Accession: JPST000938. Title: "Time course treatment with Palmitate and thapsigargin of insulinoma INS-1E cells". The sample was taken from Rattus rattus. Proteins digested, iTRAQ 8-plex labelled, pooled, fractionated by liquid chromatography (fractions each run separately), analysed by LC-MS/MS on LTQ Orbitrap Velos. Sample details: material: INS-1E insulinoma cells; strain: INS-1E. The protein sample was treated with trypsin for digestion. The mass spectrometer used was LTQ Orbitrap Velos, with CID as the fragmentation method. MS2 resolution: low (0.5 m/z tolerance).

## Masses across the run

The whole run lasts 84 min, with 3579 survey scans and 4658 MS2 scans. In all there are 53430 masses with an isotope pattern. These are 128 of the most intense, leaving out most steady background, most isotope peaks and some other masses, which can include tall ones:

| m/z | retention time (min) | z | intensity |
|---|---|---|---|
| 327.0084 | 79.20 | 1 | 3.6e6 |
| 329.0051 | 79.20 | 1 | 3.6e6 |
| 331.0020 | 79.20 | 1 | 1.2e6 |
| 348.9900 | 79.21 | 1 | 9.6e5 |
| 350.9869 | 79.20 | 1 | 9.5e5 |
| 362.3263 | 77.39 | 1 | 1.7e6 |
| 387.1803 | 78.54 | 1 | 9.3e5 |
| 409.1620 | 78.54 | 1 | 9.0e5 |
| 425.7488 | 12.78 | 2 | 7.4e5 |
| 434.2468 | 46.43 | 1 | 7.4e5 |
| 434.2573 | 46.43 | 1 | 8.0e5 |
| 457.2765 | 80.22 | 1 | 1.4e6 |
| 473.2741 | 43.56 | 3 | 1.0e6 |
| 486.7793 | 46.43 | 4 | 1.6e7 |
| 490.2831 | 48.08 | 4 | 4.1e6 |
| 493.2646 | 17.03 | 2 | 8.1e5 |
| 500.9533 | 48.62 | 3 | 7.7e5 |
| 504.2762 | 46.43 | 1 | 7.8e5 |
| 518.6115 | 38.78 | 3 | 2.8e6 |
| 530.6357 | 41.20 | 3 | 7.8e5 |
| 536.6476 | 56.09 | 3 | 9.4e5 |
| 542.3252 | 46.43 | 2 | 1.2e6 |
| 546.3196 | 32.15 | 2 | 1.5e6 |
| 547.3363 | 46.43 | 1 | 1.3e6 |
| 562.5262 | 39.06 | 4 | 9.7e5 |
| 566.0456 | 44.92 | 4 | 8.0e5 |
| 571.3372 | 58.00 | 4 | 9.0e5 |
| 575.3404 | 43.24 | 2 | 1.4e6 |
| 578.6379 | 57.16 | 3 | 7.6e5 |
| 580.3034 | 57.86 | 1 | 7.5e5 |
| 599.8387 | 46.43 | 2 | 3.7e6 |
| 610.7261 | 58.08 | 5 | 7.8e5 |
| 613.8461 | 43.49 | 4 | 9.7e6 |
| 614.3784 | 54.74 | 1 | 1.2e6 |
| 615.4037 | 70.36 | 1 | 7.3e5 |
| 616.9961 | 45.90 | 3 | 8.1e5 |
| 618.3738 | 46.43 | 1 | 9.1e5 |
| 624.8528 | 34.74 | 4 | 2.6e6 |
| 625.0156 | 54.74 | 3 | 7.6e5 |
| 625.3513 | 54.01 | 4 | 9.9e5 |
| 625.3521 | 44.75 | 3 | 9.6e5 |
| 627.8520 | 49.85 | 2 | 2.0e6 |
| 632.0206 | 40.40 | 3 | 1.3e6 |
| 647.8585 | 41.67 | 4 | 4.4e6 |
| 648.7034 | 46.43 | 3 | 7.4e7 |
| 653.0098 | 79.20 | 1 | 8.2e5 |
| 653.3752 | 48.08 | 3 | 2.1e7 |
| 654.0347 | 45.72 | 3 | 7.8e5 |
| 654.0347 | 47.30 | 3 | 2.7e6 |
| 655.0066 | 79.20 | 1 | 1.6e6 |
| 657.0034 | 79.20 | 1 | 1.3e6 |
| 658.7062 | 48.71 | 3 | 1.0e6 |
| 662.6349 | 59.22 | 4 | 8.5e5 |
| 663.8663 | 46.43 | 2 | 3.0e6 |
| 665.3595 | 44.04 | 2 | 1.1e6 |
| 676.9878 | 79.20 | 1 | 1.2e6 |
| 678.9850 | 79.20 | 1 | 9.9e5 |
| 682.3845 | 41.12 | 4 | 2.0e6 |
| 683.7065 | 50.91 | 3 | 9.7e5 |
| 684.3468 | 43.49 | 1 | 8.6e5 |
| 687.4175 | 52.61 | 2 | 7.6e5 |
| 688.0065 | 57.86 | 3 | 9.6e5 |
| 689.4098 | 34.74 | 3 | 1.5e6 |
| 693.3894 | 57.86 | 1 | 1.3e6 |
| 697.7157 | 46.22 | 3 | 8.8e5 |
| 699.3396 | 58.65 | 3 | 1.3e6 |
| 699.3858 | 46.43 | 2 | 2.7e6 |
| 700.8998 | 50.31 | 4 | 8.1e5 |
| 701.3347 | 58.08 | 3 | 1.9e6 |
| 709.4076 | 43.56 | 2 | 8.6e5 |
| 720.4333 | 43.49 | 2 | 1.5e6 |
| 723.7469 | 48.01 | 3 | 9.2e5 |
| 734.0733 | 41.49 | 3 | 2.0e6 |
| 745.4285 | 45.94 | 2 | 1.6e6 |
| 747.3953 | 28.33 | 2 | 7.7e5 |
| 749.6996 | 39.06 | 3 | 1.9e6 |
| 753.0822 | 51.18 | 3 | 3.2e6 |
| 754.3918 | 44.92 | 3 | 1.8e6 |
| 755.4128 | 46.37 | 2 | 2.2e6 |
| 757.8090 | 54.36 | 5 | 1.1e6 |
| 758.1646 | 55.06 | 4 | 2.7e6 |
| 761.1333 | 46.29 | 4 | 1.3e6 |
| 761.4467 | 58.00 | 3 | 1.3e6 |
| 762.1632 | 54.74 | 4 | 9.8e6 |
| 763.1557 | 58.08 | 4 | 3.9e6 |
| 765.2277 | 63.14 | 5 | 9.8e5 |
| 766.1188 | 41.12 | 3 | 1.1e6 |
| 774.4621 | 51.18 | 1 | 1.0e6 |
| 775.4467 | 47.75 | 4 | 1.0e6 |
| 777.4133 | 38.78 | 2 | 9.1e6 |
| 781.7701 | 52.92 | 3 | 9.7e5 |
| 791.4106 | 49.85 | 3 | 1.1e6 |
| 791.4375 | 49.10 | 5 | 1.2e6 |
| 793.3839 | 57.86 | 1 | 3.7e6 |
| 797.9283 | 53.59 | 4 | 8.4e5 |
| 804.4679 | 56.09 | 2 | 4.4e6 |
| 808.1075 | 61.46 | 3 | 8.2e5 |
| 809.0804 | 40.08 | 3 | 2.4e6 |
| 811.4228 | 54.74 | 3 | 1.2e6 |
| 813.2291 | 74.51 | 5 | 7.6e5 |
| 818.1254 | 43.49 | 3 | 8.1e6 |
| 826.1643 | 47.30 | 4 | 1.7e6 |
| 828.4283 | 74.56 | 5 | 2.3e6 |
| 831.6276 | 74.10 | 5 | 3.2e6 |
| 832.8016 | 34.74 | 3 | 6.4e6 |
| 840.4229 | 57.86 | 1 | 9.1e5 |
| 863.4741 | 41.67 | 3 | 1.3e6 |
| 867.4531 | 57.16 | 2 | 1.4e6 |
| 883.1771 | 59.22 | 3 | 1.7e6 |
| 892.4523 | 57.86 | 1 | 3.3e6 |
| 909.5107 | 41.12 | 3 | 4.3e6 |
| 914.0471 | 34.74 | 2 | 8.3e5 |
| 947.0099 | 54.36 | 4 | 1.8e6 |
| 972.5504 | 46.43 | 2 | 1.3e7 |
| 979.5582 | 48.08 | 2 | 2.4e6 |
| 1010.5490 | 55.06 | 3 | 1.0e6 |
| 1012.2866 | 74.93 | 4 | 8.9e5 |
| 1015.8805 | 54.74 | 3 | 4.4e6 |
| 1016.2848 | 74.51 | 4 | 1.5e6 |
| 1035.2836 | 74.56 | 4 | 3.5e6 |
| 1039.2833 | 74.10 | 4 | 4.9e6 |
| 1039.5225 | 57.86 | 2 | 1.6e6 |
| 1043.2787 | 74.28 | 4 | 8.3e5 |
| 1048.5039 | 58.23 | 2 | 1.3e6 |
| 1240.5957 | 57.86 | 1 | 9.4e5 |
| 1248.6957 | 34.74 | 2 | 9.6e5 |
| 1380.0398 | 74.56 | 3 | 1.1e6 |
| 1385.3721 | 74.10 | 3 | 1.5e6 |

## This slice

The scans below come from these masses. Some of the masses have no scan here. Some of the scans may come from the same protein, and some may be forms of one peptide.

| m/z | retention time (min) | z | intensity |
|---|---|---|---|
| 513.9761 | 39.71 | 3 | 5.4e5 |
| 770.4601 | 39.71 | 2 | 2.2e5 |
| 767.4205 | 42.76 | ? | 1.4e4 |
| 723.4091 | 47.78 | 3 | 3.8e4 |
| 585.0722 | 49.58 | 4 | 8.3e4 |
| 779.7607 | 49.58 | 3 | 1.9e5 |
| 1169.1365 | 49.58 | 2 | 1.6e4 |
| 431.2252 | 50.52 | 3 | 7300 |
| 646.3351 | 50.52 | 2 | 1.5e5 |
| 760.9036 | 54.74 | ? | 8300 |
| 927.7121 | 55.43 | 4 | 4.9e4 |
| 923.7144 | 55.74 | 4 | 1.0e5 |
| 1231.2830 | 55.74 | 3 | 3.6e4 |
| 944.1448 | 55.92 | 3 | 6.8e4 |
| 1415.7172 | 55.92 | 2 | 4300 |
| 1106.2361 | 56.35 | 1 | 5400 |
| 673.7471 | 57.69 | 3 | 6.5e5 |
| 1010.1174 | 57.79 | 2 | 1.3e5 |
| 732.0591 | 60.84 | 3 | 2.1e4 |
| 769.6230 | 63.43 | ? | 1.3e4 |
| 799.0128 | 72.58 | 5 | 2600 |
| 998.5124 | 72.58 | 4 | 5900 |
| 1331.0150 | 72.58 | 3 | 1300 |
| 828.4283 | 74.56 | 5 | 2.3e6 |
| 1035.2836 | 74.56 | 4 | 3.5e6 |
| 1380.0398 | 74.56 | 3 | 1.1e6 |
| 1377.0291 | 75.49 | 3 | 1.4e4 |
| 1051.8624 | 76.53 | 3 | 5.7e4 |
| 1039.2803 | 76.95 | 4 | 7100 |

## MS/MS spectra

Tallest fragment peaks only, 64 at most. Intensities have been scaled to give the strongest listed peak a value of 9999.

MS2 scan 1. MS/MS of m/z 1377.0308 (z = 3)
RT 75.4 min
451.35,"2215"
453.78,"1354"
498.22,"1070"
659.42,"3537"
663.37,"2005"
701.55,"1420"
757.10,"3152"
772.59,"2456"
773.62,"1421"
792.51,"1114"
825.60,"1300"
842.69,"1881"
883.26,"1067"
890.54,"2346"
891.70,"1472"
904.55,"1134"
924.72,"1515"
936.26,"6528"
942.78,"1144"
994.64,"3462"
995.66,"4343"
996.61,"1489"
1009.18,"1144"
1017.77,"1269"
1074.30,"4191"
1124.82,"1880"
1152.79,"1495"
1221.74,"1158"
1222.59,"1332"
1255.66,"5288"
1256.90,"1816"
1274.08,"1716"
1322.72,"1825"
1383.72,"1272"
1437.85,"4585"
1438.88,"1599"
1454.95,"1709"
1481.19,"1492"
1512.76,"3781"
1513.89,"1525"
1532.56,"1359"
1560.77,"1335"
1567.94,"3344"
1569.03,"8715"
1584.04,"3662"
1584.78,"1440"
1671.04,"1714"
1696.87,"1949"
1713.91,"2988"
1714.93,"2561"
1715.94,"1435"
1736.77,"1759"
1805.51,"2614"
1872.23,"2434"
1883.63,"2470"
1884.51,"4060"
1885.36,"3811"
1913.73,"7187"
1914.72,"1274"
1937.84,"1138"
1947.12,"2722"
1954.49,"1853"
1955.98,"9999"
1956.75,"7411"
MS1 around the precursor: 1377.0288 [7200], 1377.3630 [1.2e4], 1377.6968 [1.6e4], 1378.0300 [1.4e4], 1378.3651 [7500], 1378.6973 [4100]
Marked peaks: 451.35 y1, 659.42 y3, 772.59 y4, 994.64 y6, 1221.74 y8, 1322.72 y9, 1713.91 y12, 942.78 y14++, 1274.08 y20++, 924.72 b6, 1255.66 b9, 1383.72 b10, 1512.76 b11, 757.10 b11++, 1584.04 b12, 792.51 b12++, 1671.04 b13, 936.26 b15++, 1017.77 b16++, 1074.30 b17++, 1454.95 b24++, 1696.87 y12-NH3, 825.60 b5 or y5-H2O, 1437.85 y10 or y23++, 773.62 y4 iso1, 1513.89 b11 iso1, 1714.93 y12 iso1
Candidates, best first:
1. (itraq8)-FQSSAVM(ox)ALQEASEAYLVGLFEDTNLC(triox)AIHAK(itraq8) (0.80)

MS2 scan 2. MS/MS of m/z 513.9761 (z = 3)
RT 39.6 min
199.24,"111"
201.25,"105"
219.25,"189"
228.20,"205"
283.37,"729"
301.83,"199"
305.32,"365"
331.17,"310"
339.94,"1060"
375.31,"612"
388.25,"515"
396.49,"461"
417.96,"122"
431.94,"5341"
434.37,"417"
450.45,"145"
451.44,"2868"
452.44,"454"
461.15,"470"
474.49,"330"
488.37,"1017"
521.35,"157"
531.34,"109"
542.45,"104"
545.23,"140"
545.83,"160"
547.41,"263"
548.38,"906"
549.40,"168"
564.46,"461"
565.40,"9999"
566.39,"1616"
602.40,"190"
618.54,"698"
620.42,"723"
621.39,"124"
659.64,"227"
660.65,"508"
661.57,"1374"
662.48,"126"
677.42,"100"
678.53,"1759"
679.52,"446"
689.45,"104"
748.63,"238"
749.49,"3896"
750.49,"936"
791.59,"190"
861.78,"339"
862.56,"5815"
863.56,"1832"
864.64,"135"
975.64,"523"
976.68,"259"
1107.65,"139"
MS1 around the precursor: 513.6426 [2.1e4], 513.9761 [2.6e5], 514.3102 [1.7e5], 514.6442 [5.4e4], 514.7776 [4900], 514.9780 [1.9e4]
Marked peaks: 451.44 y1, 565.40 y2, 283.37 y2++, 678.53 y3, 339.94 y3++, 791.59 y4, 396.49 y4++, 461.15 y5++, 521.35 b2, 620.42 b3, 749.49 b4, 375.31 b4++, 862.56 b5, 431.94 b5++, 975.64 b6, 488.37 b6++, 547.41 y2-H2O, 548.38 y2-NH3, 661.57 y3-NH3, 452.44 y1 iso1, 549.40 y2-NH3 iso1, 566.39 y2 iso1, 621.39 b3 iso1, 662.48 y3-NH3 iso1, 679.52 y3 iso1, 750.49 b4 iso1, 863.56 b5 iso1, 976.68 b6 iso1
Candidates, best first:
1. (itraq8)-ESVEIINK(itraq8) (0.99)

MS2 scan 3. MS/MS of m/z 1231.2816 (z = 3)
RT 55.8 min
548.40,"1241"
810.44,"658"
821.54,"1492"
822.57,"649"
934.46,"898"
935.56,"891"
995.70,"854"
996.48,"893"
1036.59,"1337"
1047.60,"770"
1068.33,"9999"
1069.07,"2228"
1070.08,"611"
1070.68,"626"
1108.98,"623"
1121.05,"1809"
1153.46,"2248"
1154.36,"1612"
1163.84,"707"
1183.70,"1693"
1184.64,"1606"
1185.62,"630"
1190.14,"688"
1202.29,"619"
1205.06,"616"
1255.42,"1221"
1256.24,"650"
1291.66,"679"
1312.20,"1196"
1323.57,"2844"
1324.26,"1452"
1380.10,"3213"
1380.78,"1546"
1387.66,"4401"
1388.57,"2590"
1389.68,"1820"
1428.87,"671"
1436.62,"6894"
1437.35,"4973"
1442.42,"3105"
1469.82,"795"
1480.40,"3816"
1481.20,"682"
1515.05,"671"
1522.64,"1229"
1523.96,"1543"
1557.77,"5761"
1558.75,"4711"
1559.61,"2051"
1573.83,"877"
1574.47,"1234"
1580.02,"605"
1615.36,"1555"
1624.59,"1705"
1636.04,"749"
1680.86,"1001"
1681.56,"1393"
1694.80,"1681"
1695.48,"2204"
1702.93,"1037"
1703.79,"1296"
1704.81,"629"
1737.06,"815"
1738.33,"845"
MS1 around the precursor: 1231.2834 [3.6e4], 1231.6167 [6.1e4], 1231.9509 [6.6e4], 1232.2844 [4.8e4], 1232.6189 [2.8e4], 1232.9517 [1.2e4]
Marked peaks: 821.54 y8, 934.46 y9, 1047.60 y10, 1557.77 y15, 995.70 y16++, 1069.07 y17++, 1153.46 y19++, 1255.42 y21++, 810.44 b4, 1070.68 b6, 1183.70 b7, 1387.66 b9, 1702.93 b12, 1068.33 b13++, 1323.57 b18++, 1380.10 b19++, 1436.62 b20++, 822.57 y8 iso1, 1388.57 b9 iso1, 1558.75 y15 iso1, 1703.79 b12 iso1
Candidates, best first:
1. (itraq8)-C(cam)ANC(cam)PYLGM(ox)PAFK(itraq8)PGEQVLLSSSNLQDA (0.90)

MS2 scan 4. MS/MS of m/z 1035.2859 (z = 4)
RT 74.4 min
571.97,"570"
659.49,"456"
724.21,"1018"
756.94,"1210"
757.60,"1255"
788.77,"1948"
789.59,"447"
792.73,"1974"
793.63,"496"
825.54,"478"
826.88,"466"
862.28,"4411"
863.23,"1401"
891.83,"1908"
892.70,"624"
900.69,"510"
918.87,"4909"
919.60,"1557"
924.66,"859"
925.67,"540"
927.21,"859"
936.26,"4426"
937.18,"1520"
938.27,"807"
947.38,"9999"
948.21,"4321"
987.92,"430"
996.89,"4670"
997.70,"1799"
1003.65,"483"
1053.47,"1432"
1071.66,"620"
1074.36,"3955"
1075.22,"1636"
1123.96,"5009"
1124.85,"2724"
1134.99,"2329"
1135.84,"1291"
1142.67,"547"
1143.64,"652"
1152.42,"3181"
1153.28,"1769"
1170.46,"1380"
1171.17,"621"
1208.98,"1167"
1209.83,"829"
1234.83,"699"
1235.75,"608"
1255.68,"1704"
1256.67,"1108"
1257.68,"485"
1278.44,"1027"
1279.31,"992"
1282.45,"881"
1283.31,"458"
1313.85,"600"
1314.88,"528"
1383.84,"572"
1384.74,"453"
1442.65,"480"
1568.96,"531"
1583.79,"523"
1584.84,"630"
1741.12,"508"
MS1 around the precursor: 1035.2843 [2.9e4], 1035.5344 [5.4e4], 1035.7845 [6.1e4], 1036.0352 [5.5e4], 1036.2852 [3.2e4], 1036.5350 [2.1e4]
Marked peaks: 659.49 y3, 1003.65 y6, 724.21 y10++, 788.77 y11++, 862.28 y12++, 918.87 y13++, 947.38 y14++, 996.89 y15++, 1134.99 y17++, 1170.46 y18++, 1234.83 y19++, 1278.44 y20++, 924.66 b6, 1071.66 b7, 1142.67 b8, 1255.68 b9, 1383.84 b10, 1583.79 b12, 936.26 b15++, 1074.36 b17++, 1123.96 b18++, 1152.42 b19++, 1208.98 b20++, 1282.45 b21++, 756.94 y17+++ or b11++, 1053.47 b7-H2O or y16++, 925.67 b6 iso1, 1256.67 b9 iso1, 1384.74 b10 iso1, 1584.84 b12 iso1
Candidates, best first:
1. (itraq8)-FQSSAVM(ox)ALQEASEAYLVGLFEDTNLC(cam)AIHAK(itraq8) (0.90)

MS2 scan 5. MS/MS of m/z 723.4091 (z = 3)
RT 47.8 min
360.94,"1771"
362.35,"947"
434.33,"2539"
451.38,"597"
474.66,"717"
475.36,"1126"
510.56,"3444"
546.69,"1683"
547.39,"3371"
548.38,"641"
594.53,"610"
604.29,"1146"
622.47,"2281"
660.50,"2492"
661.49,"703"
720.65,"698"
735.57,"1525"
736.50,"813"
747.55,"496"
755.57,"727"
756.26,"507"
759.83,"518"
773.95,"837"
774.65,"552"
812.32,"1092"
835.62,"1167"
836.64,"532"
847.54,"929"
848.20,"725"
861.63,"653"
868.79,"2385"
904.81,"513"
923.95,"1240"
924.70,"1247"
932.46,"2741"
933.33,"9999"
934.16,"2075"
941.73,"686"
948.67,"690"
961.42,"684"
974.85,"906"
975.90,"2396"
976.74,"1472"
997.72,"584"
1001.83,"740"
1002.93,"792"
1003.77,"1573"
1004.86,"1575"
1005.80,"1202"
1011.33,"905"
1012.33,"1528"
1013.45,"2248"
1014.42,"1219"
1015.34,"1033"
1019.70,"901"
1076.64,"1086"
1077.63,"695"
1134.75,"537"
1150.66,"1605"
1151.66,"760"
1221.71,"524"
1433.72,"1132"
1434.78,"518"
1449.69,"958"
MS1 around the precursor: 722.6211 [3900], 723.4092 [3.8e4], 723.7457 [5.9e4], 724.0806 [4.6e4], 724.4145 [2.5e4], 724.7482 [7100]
Marked peaks: 451.38 y1, 546.69 y6++, 1433.72 y9, 773.95 y10++, 847.54 y11++, 362.35 b1, 475.36 b2, 622.47 b3, 735.57 b4, 961.42 b6, 1076.64 b7, 434.33 y1-NH3, 510.56 y10-H2O+++, 604.29 y7++ or b3-H2O, 1077.63 b7 iso1, 1434.78 y9 iso1
Candidates, best first:
1. (itraq8)-GLFLPEDENLREK(itraq8) (0.99)

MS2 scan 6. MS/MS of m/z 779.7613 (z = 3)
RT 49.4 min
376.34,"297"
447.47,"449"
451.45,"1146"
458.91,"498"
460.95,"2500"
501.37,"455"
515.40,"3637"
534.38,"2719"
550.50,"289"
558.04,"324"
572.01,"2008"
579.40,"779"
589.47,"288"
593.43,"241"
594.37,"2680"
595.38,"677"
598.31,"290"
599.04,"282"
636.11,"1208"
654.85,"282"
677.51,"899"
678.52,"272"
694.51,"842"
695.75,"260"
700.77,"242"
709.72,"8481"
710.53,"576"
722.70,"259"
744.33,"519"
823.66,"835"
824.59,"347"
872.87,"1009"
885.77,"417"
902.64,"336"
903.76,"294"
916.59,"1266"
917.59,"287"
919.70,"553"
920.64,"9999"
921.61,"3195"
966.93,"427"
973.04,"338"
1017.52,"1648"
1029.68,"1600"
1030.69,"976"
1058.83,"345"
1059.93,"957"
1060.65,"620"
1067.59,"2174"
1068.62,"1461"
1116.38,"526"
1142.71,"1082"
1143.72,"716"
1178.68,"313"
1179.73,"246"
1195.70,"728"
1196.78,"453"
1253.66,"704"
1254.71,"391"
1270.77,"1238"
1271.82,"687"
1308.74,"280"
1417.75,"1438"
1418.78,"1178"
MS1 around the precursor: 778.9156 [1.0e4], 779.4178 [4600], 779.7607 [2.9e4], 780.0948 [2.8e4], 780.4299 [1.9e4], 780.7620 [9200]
Marked peaks: 451.45 y1, 579.40 y2, 694.51 y3, 823.66 y4, 920.64 y5, 460.95 y5++, 1067.59 y6, 534.38 y6++, 1195.70 y7, 1308.74 y8, 872.87 y12++, 376.34 b1, 447.47 b2, 594.37 b3, 916.59 b6, 1029.68 b7, 515.40 b7++, 1142.71 b8, 572.01 b8++, 1270.77 b9, 636.11 b9++, 1417.75 b10, 709.72 b10++, 677.51 y3-NH3, 902.64 y5-H2O, 1178.68 y7-NH3, 595.38 b3 iso1, 678.52 y3-NH3 iso1, 824.59 y4 iso1, 917.59 b6 iso1, 921.61 y5 iso1, 1030.69 b7 iso1, 1068.62 y6 iso1, 1143.72 b8 iso1, 1179.73 y7-NH3 iso1, 1196.78 y7 iso1, 1271.82 b9 iso1, 1418.78 b10 iso1
Candidates, best first:
1. (itraq8)-AAM(ox)PPQIIQFPEDQK(itraq8) (0.99)

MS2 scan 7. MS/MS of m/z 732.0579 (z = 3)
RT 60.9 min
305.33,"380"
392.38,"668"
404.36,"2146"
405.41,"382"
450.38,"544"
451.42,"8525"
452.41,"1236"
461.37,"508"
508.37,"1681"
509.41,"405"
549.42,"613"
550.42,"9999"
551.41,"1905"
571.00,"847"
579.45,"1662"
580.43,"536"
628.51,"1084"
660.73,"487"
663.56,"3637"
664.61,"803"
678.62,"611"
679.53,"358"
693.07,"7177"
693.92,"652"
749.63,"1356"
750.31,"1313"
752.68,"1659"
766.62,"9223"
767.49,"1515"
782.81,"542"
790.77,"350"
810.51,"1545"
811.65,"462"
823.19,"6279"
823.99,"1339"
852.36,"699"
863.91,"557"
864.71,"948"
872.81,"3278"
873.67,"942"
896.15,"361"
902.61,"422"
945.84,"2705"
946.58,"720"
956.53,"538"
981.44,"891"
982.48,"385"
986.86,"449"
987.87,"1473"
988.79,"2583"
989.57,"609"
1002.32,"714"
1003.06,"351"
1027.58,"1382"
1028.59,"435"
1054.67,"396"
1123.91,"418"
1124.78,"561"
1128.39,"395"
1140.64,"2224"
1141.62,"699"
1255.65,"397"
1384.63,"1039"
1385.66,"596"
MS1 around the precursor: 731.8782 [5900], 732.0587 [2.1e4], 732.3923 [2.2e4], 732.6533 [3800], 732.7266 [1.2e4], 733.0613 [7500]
Marked peaks: none
Candidates, best first: unknown

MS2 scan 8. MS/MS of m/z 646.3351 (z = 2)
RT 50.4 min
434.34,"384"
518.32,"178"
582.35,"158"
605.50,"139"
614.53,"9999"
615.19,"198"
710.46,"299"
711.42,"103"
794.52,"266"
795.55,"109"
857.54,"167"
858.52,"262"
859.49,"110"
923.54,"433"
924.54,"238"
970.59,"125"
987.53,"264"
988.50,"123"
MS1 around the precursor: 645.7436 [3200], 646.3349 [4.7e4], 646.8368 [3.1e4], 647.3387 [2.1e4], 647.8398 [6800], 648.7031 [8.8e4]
Marked peaks: 858.52 y6, 434.34 b1, 710.46 b3, 857.54 b4, 970.59 b5, 859.49 y6 iso1
Candidates, best first:
1. (itraq8)-EFEFLM(ox)R (0.90)

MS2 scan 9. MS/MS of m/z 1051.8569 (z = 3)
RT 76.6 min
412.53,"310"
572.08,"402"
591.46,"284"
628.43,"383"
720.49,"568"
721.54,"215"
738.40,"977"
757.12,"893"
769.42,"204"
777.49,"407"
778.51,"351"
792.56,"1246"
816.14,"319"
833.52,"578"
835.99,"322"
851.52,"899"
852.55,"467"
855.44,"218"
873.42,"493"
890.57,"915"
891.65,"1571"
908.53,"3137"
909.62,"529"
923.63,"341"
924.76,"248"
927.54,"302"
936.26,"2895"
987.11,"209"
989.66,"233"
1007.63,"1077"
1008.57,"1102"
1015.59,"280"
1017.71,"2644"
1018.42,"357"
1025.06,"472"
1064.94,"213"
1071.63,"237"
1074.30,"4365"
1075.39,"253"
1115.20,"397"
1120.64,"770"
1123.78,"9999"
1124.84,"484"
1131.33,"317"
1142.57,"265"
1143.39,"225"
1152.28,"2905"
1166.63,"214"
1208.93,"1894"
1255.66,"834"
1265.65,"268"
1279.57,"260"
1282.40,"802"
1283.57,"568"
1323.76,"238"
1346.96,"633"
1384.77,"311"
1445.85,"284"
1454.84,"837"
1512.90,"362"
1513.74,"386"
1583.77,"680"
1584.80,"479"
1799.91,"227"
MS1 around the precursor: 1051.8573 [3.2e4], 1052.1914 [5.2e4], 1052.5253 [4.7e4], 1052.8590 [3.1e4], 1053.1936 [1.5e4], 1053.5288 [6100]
Compared with scan 4, the neutral mass is about 984.57 Da lighter. Shared peaks include scan 4's b9, b12, b15++, b17++, b18++, b19++, b20++ and b21++.
Marked peaks: 591.46 y5, 738.40 y6, 851.52 y7, 908.53 y8, 1007.63 y9, 1120.64 y10, 1071.63 b7, 1142.57 b8, 1255.66 b9, 1512.90 b11, 757.12 b11++, 1583.77 b12, 792.56 b12++, 835.99 b13++, 1799.91 b14, 936.26 b15++, 1017.71 b16++, 1074.30 b17++, 1123.78 b18++, 1152.28 b19++, 1208.93 b20++, 1282.40 b21++, 1346.96 b22++, 1454.84 b24++, 720.49 y6-H2O, 833.52 y7-H2O, 890.57 y8-H2O, 989.66 y9-H2O, 1265.65 y11-H2O, 891.65 b14-H2O++, 1008.57 b16-H2O++, 1445.85 b24-H2O++, 721.54 y6-H2O iso1, 852.55 y7 iso1, 909.62 y8 iso1, 1143.39 b8 iso1, 1513.74 b11 iso1, 1584.80 b12 iso1
Candidates, best first:
1. (itraq8)-FQSSAVM(ox)ALQEASEAYLVGLFEDTNL (0.99)

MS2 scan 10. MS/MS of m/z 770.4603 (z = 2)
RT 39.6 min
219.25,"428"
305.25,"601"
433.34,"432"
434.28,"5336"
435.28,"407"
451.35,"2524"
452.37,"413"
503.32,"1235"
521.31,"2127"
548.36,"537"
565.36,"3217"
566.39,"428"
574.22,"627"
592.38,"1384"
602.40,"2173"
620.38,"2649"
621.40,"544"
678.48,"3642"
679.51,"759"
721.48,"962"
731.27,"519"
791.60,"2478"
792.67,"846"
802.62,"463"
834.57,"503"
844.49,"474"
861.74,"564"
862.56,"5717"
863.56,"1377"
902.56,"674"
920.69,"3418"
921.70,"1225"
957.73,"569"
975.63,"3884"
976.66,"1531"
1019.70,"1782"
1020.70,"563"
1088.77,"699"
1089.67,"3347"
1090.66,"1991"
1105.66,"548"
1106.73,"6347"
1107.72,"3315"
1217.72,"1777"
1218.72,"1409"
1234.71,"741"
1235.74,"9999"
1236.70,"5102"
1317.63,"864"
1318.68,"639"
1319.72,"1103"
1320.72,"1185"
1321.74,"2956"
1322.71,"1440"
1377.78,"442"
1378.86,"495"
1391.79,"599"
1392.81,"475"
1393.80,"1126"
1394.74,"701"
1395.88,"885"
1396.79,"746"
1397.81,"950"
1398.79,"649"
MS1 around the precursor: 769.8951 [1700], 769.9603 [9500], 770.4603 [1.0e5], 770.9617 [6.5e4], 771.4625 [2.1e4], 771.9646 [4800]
Same neutral mass as scan 2, in a different charge state and at about the same time. Recurring here: scan 2's b2, b3, b5, b6, y1, y2, y3 and y4.
Marked peaks: 451.35 y1, 565.36 y2, 678.48 y3, 791.60 y4, 920.69 y5, 1019.70 y6, 1106.73 y7, 434.28 b1, 521.31 b2, 620.38 b3, 862.56 b5, 975.63 b6, 1089.67 b7, 433.34 y1-H2O, 548.36 y2-NH3, 902.56 y5-H2O, 1088.77 y7-H2O, 503.32 b2-H2O, 602.40 b3-H2O, 844.49 b5-H2O, 957.73 b6-H2O, 592.38 a3, 721.48 a4, 834.57 a5, 435.28 b1 iso1, 452.37 y1 iso1, 566.39 y2 iso1, 621.40 b3 iso1, 679.51 y3 iso1, 792.67 y4 iso1, 863.56 b5 iso1, 921.70 y5 iso1, 976.66 b6 iso1, 1020.70 y6 iso1, 1090.66 b7 iso1, 1107.72 y7 iso1
Candidates, best first:
1. (itraq8)-ESVEIINK(itraq8) (0.99)

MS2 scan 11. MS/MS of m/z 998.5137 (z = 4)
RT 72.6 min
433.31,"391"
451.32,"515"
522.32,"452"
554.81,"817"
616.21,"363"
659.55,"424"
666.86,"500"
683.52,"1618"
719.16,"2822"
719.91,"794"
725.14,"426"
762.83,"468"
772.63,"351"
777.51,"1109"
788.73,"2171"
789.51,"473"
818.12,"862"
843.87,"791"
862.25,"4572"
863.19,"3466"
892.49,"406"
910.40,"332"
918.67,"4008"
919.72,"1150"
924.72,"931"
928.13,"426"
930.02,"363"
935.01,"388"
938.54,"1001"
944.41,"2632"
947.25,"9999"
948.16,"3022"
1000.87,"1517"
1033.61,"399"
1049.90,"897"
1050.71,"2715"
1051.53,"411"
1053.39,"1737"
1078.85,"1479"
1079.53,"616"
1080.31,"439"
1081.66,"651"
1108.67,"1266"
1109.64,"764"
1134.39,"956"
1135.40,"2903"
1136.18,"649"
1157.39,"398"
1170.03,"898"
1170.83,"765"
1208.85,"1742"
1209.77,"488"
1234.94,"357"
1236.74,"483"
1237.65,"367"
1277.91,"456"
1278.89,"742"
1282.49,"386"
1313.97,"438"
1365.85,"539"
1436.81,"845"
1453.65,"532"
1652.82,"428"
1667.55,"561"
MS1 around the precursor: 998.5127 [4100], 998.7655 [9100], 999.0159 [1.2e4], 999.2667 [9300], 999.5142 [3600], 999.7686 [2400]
Against scan 4, this peptide measures about 147.09 Da lighter. Recurring here: scan 4's y3, y11++, y12++, y13++, y14++, y18++ and y19++. Shifted by that mass: scan 4's b6 to 777.51 (b5 here), b7 to 924.72 (b6 here), b9 to 1108.67 (b8 here), b10 to 1236.74 (b9 here), b12 to 1436.81 (b11 here).
Marked peaks: 451.32 y1, 522.32 y2, 659.55 y3, 772.63 y4, 788.73 y11++, 862.25 y12++, 918.67 y13++, 947.25 y14++, 1053.39 y16++, 1170.03 y18++, 1234.94 y19++, 433.31 b1, 777.51 b5, 924.72 b6, 1108.67 b8, 554.81 b8++, 1236.74 b9, 1365.85 b10, 683.52 b10++, 1436.81 b11, 719.16 b11++, 1652.82 b13, 944.41 b15++, 1000.87 b16++, 1049.90 b17++, 1078.85 b18++, 1135.40 b19++, 1208.85 b20++, 935.01 b15-H2O++, 1109.64 b8 iso1, 1237.65 b9 iso1
Candidates, best first:
1. (itraq8)-QSSAVM(ox)ALQEASEAYLVGLFEDTNLC(cam)AIHAK(itraq8) (0.99)

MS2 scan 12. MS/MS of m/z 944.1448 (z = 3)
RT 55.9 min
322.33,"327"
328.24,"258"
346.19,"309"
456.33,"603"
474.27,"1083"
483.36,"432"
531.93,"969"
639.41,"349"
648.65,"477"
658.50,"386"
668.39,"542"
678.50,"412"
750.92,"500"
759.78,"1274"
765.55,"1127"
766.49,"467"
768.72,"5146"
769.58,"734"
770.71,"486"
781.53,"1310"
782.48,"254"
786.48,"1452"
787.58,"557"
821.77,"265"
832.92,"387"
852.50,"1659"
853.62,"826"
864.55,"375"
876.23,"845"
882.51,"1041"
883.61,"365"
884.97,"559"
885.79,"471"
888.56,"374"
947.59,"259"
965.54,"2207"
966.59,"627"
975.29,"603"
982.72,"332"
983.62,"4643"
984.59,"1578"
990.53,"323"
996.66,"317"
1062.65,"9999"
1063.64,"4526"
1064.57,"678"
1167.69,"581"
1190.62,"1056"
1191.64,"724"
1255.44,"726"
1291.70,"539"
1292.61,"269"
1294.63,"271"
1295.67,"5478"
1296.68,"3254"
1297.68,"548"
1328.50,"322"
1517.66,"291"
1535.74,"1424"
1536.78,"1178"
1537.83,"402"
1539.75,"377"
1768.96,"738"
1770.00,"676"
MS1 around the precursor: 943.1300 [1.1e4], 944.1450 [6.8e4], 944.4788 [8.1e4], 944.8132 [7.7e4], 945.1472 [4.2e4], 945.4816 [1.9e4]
Marked peaks: 322.33 y2, 678.50 y5, 765.55 y6, 852.50 y7, 965.54 y8, 483.36 y8++, 1062.65 y9, 531.93 y9++, 1291.70 y11, 1535.74 y13, 768.72 y13++, 975.29 y18++, 668.39 b3, 781.53 b4, 882.51 b5, 983.62 b6, 1167.69 b8, 1295.67 b10, 1539.75 b12, 1768.96 b14, 884.97 b14++, 1255.44 b21++, 947.59 y8-H2O, 864.55 b5-H2O, 759.78 y13-H2O++ or y13-NH3++, 876.23 y16++ or b14-H2O++, 766.49 y6 iso1, 782.48 b4 iso1, 853.62 y7 iso1, 883.61 b5 iso1, 966.59 y8 iso1, 984.59 b6 iso1, 1063.64 y9 iso1, 1292.61 y11 iso1, 1296.68 b10 iso1, 1536.78 y13 iso1, 1770.00 b14 iso1
Candidates, best first:
1. (itraq8)-M(ox)SEITTPSGAPFTQPLSSNEIFR (0.99)

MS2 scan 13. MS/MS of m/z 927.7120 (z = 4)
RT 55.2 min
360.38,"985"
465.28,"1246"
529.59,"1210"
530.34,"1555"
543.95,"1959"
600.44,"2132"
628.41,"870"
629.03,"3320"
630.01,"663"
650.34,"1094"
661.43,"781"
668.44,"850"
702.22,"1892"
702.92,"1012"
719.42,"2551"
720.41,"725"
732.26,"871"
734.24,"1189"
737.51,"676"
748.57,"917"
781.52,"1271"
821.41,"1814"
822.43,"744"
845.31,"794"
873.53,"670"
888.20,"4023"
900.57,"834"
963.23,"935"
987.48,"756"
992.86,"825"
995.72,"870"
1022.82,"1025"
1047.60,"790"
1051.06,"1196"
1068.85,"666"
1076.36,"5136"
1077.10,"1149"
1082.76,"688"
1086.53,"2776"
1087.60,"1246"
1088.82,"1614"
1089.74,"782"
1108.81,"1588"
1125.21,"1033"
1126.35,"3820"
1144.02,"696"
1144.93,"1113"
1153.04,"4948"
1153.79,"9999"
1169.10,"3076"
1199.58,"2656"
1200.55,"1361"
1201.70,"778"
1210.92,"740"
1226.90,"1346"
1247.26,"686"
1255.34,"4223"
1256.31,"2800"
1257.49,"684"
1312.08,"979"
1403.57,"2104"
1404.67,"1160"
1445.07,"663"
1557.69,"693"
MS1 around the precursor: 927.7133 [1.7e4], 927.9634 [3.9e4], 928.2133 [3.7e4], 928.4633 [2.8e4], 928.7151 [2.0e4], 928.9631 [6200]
Marked peaks: 734.24 y7, 821.41 y8, 1047.60 y10, 1557.69 y15, 995.72 y16++, 1226.90 y20++, 1255.34 y21++, 1312.08 y22++, 465.28 b1, 650.34 b3, 1086.53 b6, 543.95 b6++, 1199.58 b7, 600.44 b7++, 629.03 b8++, 1403.57 b9, 1076.36 b13++, 1153.04 b15++ or y19++, 822.43 y8 iso1, 1087.60 b6 iso1, 1200.55 b7 iso1, 1404.67 b9 iso1
Candidates, best first:
1. (itraq8)-C(cam)ANC(cam)P(ox)YLGM(ox)PAFK(itraq8)PGEQVLLSSSNLQDA (0.20)
2. (itraq8)-C(cam)ANC(cam)P(ox)YLGMPAFK(itraq8)P(ox)GEQVLLSSSNLQDA (0.10)

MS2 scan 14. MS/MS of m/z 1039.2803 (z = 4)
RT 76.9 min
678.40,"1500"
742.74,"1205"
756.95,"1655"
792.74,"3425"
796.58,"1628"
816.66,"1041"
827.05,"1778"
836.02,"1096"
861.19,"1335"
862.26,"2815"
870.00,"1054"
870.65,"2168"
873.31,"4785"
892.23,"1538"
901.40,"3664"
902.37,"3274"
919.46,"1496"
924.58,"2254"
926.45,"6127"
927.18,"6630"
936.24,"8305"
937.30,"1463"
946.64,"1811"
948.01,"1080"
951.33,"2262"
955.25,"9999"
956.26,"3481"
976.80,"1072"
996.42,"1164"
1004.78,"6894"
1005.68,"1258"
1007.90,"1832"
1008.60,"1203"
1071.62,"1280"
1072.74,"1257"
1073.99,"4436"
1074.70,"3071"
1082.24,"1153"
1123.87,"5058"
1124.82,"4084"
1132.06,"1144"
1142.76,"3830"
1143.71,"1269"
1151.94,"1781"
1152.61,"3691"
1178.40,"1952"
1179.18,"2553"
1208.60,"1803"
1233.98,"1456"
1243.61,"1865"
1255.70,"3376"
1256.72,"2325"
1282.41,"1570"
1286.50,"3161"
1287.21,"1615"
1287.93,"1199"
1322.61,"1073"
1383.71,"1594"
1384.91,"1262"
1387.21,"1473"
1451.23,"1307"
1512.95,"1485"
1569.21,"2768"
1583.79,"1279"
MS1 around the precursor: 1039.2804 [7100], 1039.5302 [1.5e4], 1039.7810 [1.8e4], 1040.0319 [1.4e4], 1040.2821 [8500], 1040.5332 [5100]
Marked peaks: 796.58 y11++, 870.00 y12++, 926.45 y13++, 955.25 y14++, 1178.40 y18++, 1286.50 y20++, 924.58 b6, 1071.62 b7, 1255.70 b9, 1383.71 b10, 1512.95 b11, 1583.79 b12, 1073.99 b17++, 1123.87 b18++, 1208.60 b20++, 1282.41 b21++, 1142.76 y17++ or b8, 1256.72 b9 iso1, 1384.91 b10 iso1
Candidates, best first:
1. (itraq8)-FQSSAVM(ox)ALQEASEAYLVGLFEDTNLC(cam)AIH(ox)AK(itraq8) (0.35)

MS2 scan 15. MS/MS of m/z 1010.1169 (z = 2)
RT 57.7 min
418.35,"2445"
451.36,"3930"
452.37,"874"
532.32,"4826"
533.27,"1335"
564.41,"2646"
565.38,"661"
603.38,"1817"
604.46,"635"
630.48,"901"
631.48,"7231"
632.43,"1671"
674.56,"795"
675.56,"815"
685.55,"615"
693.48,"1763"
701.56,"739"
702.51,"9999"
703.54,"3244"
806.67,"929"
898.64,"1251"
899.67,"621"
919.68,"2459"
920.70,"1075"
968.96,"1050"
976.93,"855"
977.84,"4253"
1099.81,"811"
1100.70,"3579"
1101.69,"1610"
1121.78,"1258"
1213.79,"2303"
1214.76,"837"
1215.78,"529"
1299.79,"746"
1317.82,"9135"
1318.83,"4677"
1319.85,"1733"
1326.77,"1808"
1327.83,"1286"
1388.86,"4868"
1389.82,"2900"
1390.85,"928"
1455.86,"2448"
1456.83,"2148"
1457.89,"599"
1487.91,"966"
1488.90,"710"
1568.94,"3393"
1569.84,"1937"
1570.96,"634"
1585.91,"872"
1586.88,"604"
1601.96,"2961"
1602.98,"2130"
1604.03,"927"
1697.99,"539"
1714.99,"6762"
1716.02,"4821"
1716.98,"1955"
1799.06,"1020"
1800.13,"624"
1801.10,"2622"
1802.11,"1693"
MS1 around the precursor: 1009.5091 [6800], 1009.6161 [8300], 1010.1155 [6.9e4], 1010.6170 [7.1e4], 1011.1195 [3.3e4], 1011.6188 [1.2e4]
Marked peaks: 451.36 y1, 564.41 y2, 693.48 y3, 806.67 y4, 919.68 y5, 1121.78 y7, 1317.82 y9, 1388.86 y10, 1487.91 y11, 1601.96 y12, 418.35 b1, 532.32 b2, 631.48 b3, 702.51 b4, 898.64 b6, 1100.70 b8, 1213.79 b9, 1326.77 b10, 1455.86 b11, 1568.94 b12, 675.56 y3-H2O, 1299.79 y9-H2O, 685.55 b4-NH3, 603.38 a3, 674.56 a4, 452.37 y1 iso1, 533.27 b2 iso1, 565.38 y2 iso1, 632.43 b3 iso1, 703.54 b4 iso1, 899.67 b6 iso1, 920.70 y5 iso1, 1101.69 b8 iso1, 1214.76 b9 iso1, 1318.83 y9 iso1, 1327.83 b10 iso1, 1389.82 y10 iso1, 1456.83 b11 iso1, 1488.90 y11 iso1, 1569.84 b12 iso1, 1602.98 y12 iso1
Candidates, best first:
1. (itraq8)-LNVAPVSDIIEIK(itraq8) (0.99)

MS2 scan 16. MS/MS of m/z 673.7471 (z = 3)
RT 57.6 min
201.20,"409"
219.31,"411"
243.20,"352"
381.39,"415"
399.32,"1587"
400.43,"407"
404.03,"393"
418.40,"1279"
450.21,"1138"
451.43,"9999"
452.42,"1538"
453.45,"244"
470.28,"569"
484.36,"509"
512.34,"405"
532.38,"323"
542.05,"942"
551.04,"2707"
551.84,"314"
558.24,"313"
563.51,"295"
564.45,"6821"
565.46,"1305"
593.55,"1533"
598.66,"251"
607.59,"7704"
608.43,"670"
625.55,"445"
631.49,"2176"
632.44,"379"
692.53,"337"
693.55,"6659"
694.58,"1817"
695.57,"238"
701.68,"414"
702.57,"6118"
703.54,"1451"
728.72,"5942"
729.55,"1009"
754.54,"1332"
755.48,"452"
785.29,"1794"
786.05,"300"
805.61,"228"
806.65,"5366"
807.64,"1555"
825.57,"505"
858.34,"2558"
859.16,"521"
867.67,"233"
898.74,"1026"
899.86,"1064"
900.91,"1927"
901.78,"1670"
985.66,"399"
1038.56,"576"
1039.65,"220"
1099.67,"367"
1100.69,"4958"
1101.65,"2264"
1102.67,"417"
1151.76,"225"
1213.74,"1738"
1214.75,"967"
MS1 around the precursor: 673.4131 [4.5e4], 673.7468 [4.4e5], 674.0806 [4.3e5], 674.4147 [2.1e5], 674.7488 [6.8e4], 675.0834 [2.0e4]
Same neutral mass as scan 15, at another charge and at about the same time. Recurring here: that scan's b4, b6, b8, b9, y1, y2, y3 and y4.
Marked peaks: 451.43 y1, 564.45 y2, 693.55 y3, 806.65 y4, 404.03 y4++, 418.40 b1, 532.38 b2, 631.49 b3, 702.57 b4, 898.74 b6, 450.21 b6++, 985.66 b7, 1100.69 b8, 551.04 b8++, 1213.74 b9, 607.59 b9++, 728.72 b11++, 785.29 b12++, 484.36 b7-H2O++, 542.05 b8-H2O++, 452.42 y1 iso1, 565.46 y2 iso1, 632.44 b3 iso1, 694.58 y3 iso1, 703.54 b4 iso1, 807.64 y4 iso1, 1101.65 b8 iso1, 1214.75 b9 iso1
Candidates, best first:
1. (itraq8)-LNVAPVSDIIEIK(itraq8) (0.99)

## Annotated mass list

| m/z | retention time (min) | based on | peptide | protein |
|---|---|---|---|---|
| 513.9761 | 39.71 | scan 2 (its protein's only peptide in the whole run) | (itraq8)-ESVEIINK(itraq8) | Oat (rests on one peptide) |
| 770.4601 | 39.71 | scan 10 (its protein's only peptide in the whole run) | (itraq8)-ESVEIINK(itraq8) | Oat (rests on one peptide) |
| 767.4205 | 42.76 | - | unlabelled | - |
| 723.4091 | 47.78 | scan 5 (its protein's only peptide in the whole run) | (itraq8)-GLFLPEDENLREK(itraq8) | Asph (rests on one peptide) |
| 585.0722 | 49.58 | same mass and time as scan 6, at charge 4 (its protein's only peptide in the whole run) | (itraq8)-AAM(ox)PPQIIQFPEDQK(itraq8) | Mylk (rests on one peptide) |
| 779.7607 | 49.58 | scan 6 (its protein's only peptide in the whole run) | (itraq8)-AAM(ox)PPQIIQFPEDQK(itraq8) | Mylk (rests on one peptide) |
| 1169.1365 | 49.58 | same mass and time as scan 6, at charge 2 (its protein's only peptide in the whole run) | (itraq8)-AAM(ox)PPQIIQFPEDQK(itraq8) | Mylk (rests on one peptide) |
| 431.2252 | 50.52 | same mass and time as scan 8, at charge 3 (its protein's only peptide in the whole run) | (itraq8)-EFEFLM(ox)R | Foxk1 (rests on one peptide) |
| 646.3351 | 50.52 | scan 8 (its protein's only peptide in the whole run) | (itraq8)-EFEFLM(ox)R | Foxk1 (rests on one peptide) |
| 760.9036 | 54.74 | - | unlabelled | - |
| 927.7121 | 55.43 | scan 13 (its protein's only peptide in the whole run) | (itraq8)-C(cam)ANC(cam)P(ox)YLGM(ox)PAFK(itraq8)PGEQVLLSSSNLQDA (only a guess) | Ciapin1, if the peptide is right (rests on one peptide) |
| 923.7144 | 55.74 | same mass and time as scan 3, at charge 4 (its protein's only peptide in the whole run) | (itraq8)-C(cam)ANC(cam)PYLGM(ox)PAFK(itraq8)PGEQVLLSSSNLQDA | Ciapin1 (rests on one peptide) |
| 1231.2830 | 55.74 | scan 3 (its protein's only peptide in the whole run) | (itraq8)-C(cam)ANC(cam)PYLGM(ox)PAFK(itraq8)PGEQVLLSSSNLQDA | Ciapin1 (rests on one peptide) |
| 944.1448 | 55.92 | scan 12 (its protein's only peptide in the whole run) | (itraq8)-M(ox)SEITTPSGAPFTQPLSSNEIFR | Polr3c (rests on one peptide) |
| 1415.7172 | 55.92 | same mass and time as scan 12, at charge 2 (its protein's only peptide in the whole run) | (itraq8)-M(ox)SEITTPSGAPFTQPLSSNEIFR | Polr3c (rests on one peptide) |
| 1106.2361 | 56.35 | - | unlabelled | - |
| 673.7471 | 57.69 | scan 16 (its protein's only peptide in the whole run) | (itraq8)-LNVAPVSDIIEIK(itraq8) | Etfa (rests on one peptide) |
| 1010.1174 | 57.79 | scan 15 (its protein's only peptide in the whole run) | (itraq8)-LNVAPVSDIIEIK(itraq8) | Etfa (rests on one peptide) |
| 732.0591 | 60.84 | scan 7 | unlabelled | - |
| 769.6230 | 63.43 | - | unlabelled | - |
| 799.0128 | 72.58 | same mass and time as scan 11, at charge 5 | (itraq8)-QSSAVM(ox)ALQEASEAYLVGLFEDTNLC(cam)AIHAK(itraq8) | H3c13 |
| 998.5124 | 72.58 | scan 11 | (itraq8)-QSSAVM(ox)ALQEASEAYLVGLFEDTNLC(cam)AIHAK(itraq8) | H3c13 |
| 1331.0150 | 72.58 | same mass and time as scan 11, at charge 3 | (itraq8)-QSSAVM(ox)ALQEASEAYLVGLFEDTNLC(cam)AIHAK(itraq8) | H3c13 |
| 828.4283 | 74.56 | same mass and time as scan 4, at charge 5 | (itraq8)-FQSSAVM(ox)ALQEASEAYLVGLFEDTNLC(cam)AIHAK(itraq8) | H3c13 |
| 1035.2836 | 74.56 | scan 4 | (itraq8)-FQSSAVM(ox)ALQEASEAYLVGLFEDTNLC(cam)AIHAK(itraq8) | H3c13 |
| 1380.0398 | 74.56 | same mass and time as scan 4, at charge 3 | (itraq8)-FQSSAVM(ox)ALQEASEAYLVGLFEDTNLC(cam)AIHAK(itraq8) | H3c13 |
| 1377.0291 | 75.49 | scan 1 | (itraq8)-FQSSAVM(ox)ALQEASEAYLVGLFEDTNLC(triox)AIHAK(itraq8) (uncertain) | H3c13, if the peptide is right |
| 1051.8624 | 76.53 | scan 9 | (itraq8)-FQSSAVM(ox)ALQEASEAYLVGLFEDTNL | H3c13 |
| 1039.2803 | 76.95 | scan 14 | (itraq8)-FQSSAVM(ox)ALQEASEAYLVGLFEDTNLC(cam)AIH(ox)AK(itraq8) (only a guess) | H3c13, if the peptide is right |

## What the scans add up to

- Scans 4, 9 and 11: 3 peptides of Histone H3 (H3c13, A6KLN8, Rattus norvegicus). These scans cover residues 85-116 of its 136 residues. Scans 1 and 14 may belong here too.